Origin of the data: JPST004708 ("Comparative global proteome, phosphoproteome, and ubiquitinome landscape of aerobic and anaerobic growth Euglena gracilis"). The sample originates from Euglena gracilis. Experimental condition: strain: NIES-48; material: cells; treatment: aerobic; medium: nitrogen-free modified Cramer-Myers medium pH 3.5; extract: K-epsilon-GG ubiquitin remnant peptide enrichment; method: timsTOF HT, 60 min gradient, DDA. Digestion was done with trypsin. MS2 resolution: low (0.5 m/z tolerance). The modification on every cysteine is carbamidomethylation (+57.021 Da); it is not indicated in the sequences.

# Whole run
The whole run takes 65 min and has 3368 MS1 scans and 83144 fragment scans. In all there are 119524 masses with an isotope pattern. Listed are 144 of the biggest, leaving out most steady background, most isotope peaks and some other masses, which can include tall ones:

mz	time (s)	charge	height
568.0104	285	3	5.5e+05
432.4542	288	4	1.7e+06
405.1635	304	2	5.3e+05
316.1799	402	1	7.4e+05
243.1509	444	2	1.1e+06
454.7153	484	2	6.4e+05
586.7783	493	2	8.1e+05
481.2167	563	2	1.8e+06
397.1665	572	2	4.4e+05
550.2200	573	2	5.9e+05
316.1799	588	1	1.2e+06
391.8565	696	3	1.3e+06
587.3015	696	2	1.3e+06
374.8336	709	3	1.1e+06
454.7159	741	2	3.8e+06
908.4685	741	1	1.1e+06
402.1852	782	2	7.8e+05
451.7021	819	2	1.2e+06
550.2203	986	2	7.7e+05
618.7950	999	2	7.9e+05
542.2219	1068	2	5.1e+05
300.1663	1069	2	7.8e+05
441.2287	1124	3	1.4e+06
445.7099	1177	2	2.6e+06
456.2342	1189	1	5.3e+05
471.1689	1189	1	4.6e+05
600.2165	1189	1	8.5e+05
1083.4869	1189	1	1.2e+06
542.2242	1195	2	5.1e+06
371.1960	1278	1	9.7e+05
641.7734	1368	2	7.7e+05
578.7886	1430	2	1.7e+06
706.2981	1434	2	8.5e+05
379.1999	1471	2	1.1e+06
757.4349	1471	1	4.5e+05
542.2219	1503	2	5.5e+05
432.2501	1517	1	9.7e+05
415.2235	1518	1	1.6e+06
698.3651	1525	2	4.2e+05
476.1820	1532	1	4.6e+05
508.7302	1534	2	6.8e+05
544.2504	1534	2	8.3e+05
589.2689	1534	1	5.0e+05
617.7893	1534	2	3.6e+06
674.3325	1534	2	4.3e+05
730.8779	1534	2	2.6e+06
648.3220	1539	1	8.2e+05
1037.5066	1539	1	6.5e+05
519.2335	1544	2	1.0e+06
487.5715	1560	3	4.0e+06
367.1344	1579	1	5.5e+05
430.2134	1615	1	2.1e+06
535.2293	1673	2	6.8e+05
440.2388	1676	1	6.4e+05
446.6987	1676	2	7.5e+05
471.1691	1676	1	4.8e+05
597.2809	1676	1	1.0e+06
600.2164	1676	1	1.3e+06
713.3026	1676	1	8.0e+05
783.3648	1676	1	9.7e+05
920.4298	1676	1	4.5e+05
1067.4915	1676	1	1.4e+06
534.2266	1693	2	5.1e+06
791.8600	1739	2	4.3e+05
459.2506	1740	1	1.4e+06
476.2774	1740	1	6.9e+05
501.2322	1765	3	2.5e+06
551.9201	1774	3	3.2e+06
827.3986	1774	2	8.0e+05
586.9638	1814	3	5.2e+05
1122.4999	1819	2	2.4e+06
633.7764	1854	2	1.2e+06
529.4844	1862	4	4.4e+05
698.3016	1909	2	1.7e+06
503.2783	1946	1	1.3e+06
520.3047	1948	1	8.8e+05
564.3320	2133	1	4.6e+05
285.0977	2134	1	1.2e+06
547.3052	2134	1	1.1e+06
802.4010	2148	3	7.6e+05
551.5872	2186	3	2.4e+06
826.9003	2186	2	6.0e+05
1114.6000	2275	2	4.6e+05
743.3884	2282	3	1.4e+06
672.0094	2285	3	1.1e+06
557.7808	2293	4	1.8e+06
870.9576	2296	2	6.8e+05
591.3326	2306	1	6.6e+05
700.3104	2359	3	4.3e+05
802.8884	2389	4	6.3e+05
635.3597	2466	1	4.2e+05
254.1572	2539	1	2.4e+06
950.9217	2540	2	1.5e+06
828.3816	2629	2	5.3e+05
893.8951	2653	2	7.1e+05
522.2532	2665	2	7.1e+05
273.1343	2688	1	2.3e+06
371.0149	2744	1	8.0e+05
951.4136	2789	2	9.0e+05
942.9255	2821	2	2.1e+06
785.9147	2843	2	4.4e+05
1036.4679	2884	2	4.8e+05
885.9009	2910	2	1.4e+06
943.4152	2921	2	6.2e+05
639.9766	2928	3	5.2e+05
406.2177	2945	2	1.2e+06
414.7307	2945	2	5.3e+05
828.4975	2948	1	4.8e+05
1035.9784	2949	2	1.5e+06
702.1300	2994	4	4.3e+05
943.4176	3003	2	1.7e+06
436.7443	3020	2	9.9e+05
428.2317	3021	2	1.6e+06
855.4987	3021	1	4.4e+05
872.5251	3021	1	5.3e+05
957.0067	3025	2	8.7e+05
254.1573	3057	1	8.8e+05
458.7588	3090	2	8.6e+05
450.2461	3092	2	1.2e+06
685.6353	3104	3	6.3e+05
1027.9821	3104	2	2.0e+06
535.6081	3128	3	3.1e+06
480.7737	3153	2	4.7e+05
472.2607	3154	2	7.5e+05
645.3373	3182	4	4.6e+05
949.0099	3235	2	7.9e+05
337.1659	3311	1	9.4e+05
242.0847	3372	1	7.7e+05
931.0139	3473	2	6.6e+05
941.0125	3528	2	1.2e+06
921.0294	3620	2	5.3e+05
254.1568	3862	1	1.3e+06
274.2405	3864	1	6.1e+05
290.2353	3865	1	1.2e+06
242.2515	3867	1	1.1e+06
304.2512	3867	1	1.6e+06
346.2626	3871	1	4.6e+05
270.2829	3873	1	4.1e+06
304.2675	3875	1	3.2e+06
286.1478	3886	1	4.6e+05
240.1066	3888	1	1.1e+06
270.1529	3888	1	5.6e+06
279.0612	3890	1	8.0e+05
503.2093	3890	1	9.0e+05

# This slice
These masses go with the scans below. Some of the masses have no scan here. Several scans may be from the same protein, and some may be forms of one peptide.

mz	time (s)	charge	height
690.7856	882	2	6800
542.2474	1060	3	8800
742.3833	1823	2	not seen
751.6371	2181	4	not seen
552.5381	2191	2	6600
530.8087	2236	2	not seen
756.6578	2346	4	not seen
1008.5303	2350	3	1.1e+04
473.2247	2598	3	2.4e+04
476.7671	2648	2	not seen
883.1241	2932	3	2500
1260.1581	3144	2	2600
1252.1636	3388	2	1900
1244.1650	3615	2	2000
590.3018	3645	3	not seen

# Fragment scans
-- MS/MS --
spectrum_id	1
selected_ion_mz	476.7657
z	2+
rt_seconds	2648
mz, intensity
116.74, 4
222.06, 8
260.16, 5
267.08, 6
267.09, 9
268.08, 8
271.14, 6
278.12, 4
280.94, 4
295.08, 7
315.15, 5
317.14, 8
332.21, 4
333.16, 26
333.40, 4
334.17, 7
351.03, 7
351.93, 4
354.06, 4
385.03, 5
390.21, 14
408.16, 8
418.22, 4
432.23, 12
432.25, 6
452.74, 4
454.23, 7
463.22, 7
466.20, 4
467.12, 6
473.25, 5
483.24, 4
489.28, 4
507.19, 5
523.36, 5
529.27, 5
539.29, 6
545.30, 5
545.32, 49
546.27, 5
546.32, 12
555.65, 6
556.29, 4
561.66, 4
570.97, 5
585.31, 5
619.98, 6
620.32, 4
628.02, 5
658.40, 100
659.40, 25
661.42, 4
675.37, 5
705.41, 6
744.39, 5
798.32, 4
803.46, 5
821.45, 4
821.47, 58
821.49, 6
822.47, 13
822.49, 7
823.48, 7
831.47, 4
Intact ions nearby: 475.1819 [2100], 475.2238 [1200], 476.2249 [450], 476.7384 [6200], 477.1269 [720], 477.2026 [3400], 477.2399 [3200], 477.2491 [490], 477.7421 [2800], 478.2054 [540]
Interpreted peaks: y2 +WK (333.16) | y3 +V (432.23) | y4 +L (545.32) | y5 +I (658.40) | y6 +Y (821.47) | b2 +MY (295.08) | b3 +I (408.16) | b5 +LV (620.32) | y2-H2O (315.15) | y6-H2O (803.46) | b3-H2O (390.21) | a2 (267.09) | y4 iso1 (546.27) | y5 iso1 (659.40)
Proposed peptides:
1) MYILVWK | 99%
Protein: Photoactivated adenylate cyclase subunit beta (pacB, Q8S9F1, Euglena gracilis) (or a close relative)

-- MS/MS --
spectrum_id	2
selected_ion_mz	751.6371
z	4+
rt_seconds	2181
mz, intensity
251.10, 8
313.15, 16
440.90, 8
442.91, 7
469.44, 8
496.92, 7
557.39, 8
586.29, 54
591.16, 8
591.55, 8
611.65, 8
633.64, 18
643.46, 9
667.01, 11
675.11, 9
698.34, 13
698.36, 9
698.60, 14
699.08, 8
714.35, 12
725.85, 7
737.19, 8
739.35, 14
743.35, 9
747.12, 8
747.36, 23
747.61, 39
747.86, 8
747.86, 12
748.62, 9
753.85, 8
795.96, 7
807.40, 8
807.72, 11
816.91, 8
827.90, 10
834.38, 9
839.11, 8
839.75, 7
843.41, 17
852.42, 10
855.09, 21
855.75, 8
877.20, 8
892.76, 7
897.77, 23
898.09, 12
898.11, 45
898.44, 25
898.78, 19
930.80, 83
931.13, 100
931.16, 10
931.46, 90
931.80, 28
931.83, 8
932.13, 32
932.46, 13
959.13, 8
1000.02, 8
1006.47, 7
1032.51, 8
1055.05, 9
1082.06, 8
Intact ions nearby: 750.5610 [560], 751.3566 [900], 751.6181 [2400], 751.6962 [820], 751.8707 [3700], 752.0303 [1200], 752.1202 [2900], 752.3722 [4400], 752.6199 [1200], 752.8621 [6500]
Interpreted peaks: y6 (586.29) | y7 +Q (714.35) | y8 +E (843.41) | y9 +Y (1006.47) | y15++ (816.91) | y16++ +A (852.42) | y23+++ (855.09) | y24+++ +E (898.11) | y25+++ +V (931.13) | b3 +NVV (313.15) | b18++ (1000.02) | b18+++ (667.01) | prec-H2O++++ (747.36)
Proposed peptides:
1) NVVEGHFNIYKAARGELVYEQPLGDGK | 99%
Protein: malate synthase (MS-ICL, Q8LPA6, Euglena gracilis)

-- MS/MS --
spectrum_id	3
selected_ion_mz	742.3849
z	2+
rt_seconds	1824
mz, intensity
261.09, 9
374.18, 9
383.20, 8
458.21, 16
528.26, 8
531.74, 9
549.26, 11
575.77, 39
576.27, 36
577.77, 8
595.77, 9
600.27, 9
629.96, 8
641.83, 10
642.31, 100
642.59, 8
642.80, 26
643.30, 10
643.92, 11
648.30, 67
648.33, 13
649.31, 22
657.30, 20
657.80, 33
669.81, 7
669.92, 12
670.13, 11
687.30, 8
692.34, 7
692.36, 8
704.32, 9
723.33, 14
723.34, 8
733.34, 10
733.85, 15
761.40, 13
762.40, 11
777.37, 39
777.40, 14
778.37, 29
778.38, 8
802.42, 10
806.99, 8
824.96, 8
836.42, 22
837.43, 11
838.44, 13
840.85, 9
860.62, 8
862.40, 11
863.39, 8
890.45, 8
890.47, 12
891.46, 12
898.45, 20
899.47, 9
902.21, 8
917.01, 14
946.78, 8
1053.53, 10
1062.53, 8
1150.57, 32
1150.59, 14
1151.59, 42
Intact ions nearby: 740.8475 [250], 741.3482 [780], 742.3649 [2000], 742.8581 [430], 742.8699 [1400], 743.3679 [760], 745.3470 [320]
Interpreted peaks: y5 (648.30) | y6 +L (761.40) | y7 +H (898.45) | y9++ +AQ (549.26) | y10++ +W (642.31) | y11++ +V (692.36) | b4 (458.21) | b6 +QH (723.33) | b7 +L (836.42) | b9 +PE (1062.53) | b9++ (531.74) | b10++ +Q (595.77) | prec-H2O++ (733.34) | b7 iso1 (837.43) | y7 iso1 (899.47)
Proposed peptides:
1) TVWAQHLPEQFK | 99%
Protein: 60S large subunit ribosomal protein uL3 (A0A7L5NVJ1, Euglena gracilis)

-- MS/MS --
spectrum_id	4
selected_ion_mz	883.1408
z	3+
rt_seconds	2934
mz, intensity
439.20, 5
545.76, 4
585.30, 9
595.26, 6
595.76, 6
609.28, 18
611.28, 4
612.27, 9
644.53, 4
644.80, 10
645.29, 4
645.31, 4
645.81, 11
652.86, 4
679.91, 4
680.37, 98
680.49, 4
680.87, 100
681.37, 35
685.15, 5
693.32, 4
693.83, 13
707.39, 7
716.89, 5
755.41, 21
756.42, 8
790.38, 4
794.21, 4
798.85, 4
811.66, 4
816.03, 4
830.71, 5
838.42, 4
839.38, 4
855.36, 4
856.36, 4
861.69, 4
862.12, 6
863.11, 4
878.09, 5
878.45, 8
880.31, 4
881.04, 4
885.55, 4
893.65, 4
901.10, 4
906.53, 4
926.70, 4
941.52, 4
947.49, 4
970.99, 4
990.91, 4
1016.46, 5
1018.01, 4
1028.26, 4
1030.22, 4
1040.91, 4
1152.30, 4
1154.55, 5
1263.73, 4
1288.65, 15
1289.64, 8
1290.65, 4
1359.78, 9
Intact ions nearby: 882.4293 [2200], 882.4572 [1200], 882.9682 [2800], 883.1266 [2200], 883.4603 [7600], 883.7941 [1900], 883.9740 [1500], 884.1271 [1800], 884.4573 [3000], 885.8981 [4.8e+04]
Interpreted peaks: y7 (707.39) | y13 (1359.78) | y13++ (680.87) | b5 (585.30) | b7 +AV (755.41) | b9 +SV (941.52) | b11++ +M(ox)E (609.28) | b12 +A (1288.65) | b12++ (644.80) | b13++ +P (693.83) | b18++ (970.99) | b4-NH3 (439.20) | b7 iso1 (756.42) | b12 iso1 (1289.64)
Proposed peptides:
1) KEVVEAVSVM(ox)EAPPM(ox)IVVGLVGYAK | 90%
Protein: 60S large subunit ribosomal protein uL3 (A0A7L5NVJ1, Euglena gracilis)

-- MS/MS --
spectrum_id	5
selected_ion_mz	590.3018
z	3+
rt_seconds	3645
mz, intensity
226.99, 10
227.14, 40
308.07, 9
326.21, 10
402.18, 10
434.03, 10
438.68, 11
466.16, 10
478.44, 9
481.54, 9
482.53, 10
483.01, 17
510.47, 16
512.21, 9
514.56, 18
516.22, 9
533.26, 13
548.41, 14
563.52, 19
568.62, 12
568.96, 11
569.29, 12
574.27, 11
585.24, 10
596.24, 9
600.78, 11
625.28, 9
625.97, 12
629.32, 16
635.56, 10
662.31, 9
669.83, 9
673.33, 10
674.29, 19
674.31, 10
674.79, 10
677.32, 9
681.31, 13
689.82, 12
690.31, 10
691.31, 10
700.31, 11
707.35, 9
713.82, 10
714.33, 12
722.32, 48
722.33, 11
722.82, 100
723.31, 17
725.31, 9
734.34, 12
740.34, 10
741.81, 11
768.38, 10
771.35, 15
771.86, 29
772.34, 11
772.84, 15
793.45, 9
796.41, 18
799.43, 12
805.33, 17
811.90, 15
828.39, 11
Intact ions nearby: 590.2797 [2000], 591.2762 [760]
Interpreted peaks: none made
Proposed peptides: unassigned

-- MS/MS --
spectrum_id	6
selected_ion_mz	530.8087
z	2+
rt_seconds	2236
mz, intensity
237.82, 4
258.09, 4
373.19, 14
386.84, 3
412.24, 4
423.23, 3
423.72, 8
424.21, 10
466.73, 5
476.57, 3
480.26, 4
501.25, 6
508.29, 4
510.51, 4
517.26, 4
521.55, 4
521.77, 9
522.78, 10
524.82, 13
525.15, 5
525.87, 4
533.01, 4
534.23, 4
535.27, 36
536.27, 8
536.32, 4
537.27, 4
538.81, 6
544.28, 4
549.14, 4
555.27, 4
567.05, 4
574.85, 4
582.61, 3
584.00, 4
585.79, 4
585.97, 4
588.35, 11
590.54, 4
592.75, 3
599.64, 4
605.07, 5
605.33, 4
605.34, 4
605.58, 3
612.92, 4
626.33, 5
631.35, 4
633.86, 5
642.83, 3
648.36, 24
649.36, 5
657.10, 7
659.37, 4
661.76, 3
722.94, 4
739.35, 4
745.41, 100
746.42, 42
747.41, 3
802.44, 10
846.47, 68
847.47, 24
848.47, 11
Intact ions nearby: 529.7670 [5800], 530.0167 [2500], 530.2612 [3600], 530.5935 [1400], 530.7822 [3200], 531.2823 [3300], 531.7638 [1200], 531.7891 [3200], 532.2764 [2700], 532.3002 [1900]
Interpreted peaks: y5 (535.27) | y6 +L (648.36) | y7 +P (745.41) | y7++ (373.19) | y8 +T (846.47) | y8++ (424.21) | y6-NH3 (631.35) | b5-H2O (508.29) | prec-H2O++ (521.77) | prec-NH3++ (522.78) | y5 iso1 (536.27) | y6 iso1 (649.36) | y7 iso1 (746.42) | y8 iso1 (847.47)
Proposed peptides:
1) TITPLGGFVR | 99%
Protein: 60S large subunit ribosomal protein uL3 (A0A7L5NVJ1, Euglena gracilis)

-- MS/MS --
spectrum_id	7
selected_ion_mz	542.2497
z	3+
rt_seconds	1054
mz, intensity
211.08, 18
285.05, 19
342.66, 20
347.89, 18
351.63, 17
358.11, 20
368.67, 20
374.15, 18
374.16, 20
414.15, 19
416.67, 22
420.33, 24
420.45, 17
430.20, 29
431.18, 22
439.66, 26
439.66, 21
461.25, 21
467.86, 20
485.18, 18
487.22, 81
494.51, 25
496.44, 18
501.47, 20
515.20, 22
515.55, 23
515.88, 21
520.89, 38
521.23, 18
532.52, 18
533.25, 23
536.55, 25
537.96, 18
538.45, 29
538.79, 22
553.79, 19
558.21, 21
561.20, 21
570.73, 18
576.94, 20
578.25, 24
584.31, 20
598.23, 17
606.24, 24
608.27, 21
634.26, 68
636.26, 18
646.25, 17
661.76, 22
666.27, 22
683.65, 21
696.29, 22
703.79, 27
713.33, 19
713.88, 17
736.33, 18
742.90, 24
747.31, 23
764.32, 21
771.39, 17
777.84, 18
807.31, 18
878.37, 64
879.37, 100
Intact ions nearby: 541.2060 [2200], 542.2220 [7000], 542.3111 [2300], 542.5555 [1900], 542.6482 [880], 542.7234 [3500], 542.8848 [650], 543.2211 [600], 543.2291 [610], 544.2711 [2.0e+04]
Interpreted peaks: y4 (430.20) | y5 +G (487.22) | y6 +M(ox) (634.26) | y7 +L (747.31) | y13++ (703.79) | b5 (606.24) | b7 +SA (764.32) | b8 +N (878.37) | b8++ (439.66) | b9++ +L (496.44) | b11++ +M(ox)G (598.23)
Proposed peptides:
1) AFSHYSANLM(ox)GPEGK | 99%
Protein: 60S large subunit ribosomal protein uL3 (A0A7L5NVJ1, Euglena gracilis)

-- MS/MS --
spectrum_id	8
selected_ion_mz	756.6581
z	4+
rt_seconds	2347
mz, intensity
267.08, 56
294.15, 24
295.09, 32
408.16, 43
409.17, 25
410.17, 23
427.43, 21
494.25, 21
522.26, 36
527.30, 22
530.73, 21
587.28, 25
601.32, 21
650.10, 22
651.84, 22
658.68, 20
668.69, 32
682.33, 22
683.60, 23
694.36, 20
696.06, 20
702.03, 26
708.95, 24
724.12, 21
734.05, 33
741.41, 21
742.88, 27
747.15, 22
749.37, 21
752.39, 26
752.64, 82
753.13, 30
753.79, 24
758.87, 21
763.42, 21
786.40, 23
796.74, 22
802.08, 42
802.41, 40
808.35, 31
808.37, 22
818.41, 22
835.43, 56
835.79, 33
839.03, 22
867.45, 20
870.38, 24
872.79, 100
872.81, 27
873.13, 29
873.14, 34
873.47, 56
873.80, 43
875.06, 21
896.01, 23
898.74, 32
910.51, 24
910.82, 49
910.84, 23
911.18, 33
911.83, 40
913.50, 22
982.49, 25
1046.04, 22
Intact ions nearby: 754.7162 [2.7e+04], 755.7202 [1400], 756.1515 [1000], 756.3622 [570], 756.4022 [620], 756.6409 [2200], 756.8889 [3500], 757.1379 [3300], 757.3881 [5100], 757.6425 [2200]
Interpreted peaks: y2 +FK (294.15) | y7 (808.35) | y18++ (1046.04) | y20+++ +WK (802.08) | y21+++ +V (835.43) | y22+++ +L (873.14) | b2 +MY (295.09) | b3 +I (408.16) | a2 (267.08) | y23+++ or b23+++ (910.82) | prec-H2O++++ (752.39)
Proposed peptides:
1) MYILVWKKGQQIKTFHTLDEAAQFK | 55%
Protein: Photoactivated adenylate cyclase subunit beta (pacB, Q8S9F1, Euglena gracilis), if the peptide is right

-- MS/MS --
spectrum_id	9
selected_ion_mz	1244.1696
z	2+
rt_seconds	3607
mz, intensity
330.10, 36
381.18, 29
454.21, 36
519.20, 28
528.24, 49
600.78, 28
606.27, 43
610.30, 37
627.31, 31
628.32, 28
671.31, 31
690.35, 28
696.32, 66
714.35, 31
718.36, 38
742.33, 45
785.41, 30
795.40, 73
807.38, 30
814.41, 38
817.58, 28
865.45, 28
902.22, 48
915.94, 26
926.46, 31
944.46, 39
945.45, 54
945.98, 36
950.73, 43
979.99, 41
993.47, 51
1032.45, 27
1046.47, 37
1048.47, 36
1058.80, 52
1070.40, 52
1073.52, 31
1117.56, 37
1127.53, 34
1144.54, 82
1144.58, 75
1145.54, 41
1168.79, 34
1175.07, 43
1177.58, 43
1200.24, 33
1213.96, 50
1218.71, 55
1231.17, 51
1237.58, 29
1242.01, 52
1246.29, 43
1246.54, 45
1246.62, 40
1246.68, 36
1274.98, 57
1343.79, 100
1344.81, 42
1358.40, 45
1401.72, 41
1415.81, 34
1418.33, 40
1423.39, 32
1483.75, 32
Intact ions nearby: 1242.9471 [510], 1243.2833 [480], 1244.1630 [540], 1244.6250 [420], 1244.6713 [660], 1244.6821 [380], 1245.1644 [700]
Interpreted peaks: y3 +YAK (381.18) | y12 (1246.62) | y13 +P (1343.79) | b5 (528.24) | b6 +V (627.31) | b7 +S (714.35) | b9 +VM (944.46) | b10 +E (1073.52) | b11 +A (1144.54) | y5-H2O (519.20) | y7-NH3 (690.35) | b7-H2O (696.32) | b8-H2O (795.40) | b9-H2O (926.46) | y13 iso1 (1344.81)
Proposed peptides:
1) EVVEAVSVMEAPPMIVVGLVGYAK | 90%
Protein: 60S large subunit ribosomal protein uL3 (A0A7L5NVJ1, Euglena gracilis)

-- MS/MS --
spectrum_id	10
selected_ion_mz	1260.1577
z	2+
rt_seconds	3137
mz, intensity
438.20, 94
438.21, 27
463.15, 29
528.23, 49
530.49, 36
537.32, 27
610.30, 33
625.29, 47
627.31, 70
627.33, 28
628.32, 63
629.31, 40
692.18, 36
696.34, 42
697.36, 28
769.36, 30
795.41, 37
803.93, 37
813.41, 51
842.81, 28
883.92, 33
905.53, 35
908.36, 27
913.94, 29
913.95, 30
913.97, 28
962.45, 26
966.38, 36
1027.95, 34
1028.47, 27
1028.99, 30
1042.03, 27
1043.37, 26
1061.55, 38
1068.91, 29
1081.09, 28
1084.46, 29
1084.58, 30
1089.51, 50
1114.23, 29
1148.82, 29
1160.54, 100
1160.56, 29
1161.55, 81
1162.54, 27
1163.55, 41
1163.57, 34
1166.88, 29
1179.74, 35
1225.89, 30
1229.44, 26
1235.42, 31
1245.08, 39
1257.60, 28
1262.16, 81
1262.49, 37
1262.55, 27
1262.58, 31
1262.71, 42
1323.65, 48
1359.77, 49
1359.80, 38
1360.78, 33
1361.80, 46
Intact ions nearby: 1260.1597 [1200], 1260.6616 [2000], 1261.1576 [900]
Compared with scan 4, this peptide measures about 128.10 Da lighter. Recurring here: scan 4's y13. Moved by the same mass: scan 4's b7 to 627.31 (b6 here), b9 to 813.41 (b8 here), b12 to 1160.54 (b11 here).
Interpreted peaks: y4 (438.20) | y5 +V (537.32) | y9 (905.53) | y12 +PM(ox)I (1262.71) | y13 +P (1359.77) | b5 (528.23) | b6 +V (627.31) | b8 +SV (813.41) | b10 +M(ox)E (1089.51) | b11 +A (1160.54) | b12 +P (1257.60) | b7-H2O (696.34) | b8-H2O (795.41) | a10 (1061.55)
Proposed peptides:
1) EVVEAVSVM(ox)EAPPM(ox)IVVGLVGYAK | 90%
Protein: 60S large subunit ribosomal protein uL3 (A0A7L5NVJ1, Euglena gracilis)

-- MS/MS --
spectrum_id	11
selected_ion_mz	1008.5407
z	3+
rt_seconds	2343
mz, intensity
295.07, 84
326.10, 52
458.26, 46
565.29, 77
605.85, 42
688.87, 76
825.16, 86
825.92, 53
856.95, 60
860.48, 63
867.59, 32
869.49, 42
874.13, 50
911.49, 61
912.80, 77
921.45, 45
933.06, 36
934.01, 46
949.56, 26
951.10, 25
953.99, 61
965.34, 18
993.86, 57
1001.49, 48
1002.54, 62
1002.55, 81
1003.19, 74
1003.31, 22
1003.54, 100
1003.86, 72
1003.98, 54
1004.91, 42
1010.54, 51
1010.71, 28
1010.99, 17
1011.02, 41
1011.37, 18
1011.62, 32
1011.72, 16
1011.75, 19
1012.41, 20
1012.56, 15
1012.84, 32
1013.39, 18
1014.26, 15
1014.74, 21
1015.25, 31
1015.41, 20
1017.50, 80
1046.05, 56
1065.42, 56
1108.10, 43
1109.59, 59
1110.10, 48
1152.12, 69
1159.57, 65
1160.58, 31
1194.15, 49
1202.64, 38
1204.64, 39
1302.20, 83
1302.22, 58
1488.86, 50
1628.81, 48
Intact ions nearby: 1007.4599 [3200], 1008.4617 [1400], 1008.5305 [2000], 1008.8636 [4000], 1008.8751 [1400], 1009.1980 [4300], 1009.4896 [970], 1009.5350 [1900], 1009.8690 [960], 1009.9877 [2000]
Interpreted peaks: y8 (921.45) | y10 +HT (1159.57) | y14++ (825.16) | y18++ (1046.05) | y19++ +K (1109.59) | y20++ +W (1202.64) | y24+++ (965.34) | b2 +MY (295.07) | b12 (1488.86) | b15++ +KTF (933.06) | b16++ +H (1001.49) | b22++ (1302.20) | prec-H2O+++ (1002.55) | y10 iso1 (1160.58)
Proposed peptides:
1) MYILVWKKGQQIKTFHTLDEAAQFK | 85%
Protein: Photoactivated adenylate cyclase subunit beta (pacB, Q8S9F1, Euglena gracilis)

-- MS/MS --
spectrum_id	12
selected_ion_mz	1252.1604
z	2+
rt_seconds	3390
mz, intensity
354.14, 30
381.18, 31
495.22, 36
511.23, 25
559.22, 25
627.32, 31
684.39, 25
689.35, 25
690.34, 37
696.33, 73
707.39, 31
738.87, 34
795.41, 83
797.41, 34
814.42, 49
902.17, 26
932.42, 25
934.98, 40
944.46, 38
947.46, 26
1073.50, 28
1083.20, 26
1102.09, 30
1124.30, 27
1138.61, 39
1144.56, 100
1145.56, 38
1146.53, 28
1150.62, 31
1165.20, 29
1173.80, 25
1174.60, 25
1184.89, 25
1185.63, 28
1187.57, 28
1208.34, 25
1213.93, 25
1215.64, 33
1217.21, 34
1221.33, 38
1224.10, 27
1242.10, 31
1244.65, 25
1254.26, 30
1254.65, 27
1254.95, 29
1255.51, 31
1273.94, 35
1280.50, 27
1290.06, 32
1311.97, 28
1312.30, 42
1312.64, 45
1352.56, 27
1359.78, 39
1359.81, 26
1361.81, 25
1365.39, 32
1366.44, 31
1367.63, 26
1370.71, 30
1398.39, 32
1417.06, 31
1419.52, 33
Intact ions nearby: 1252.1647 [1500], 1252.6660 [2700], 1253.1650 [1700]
Against scan 10, the neutral mass is about 15.99 Da lighter. The peaks in common include that scan's b6 and y13. Moved by the same mass: scan 10's b10 to 1073.50, b11 to 1144.56.
Interpreted peaks: y3 +YAK (381.18) | y7 (707.39) | y13 (1359.78) | y23++ (1187.57) | b6 (627.32) | b9 +SVM (944.46) | b10 +E (1073.50) | b11 +A (1144.56) | y7-H2O (689.35) | y12-H2O (1244.65) | b5-NH3 (511.23) | b7-H2O (696.33) | b8-H2O (795.41) | b11 iso1 (1145.56)
Proposed peptides:
1) EVVEAVSVMEAPPM(ox)IVVGLVGYAK | 90%
Protein: 60S large subunit ribosomal protein uL3 (A0A7L5NVJ1, Euglena gracilis)

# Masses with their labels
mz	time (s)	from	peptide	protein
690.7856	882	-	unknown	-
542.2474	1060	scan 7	AFSHYSANLM(ox)GPEGK	60S large subunit ribosomal protein uL3 (A0A7L5NVJ1)
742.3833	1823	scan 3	TVWAQHLPEQFK	60S large subunit ribosomal protein uL3 (A0A7L5NVJ1)
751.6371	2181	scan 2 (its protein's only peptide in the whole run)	NVVEGHFNIYKAARGELVYEQPLGDGK	MS-ICL (rests on one peptide)
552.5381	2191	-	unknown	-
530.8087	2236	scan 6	TITPLGGFVR	60S large subunit ribosomal protein uL3 (A0A7L5NVJ1)
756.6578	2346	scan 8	MYILVWKKGQQIKTFHTLDEAAQFK (uncertain)	pacB, if the peptide is right
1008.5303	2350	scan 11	MYILVWKKGQQIKTFHTLDEAAQFK	pacB
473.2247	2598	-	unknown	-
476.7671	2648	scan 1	MYILVWK	pacB (or a close relative)
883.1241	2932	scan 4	KEVVEAVSVM(ox)EAPPM(ox)IVVGLVGYAK	60S large subunit ribosomal protein uL3 (A0A7L5NVJ1)
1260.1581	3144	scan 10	EVVEAVSVM(ox)EAPPM(ox)IVVGLVGYAK	60S large subunit ribosomal protein uL3 (A0A7L5NVJ1)
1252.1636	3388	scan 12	EVVEAVSVMEAPPM(ox)IVVGLVGYAK	60S large subunit ribosomal protein uL3 (A0A7L5NVJ1)
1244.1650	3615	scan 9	EVVEAVSVMEAPPMIVVGLVGYAK	60S large subunit ribosomal protein uL3 (A0A7L5NVJ1)
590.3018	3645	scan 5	unknown	-

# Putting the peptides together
- Scans 1 and 11: 2 peptides of Photoactivated adenylate cyclase subunit beta (pacB, Q8S9F1, Euglena gracilis). These scans cover residues 1-25 of its 859 residues. 1 of the peptides could also come from a close relative. Scan 8 may belong here too.
- Scans 3, 4, 6, 7, 9, 10 and 12: 5 peptides of 60S large subunit ribosomal protein uL3 (A0A7L5NVJ1, Euglena gracilis). These scans cover residues 70-94, 104-115, 129-143 and 308-317 of its 410 residues.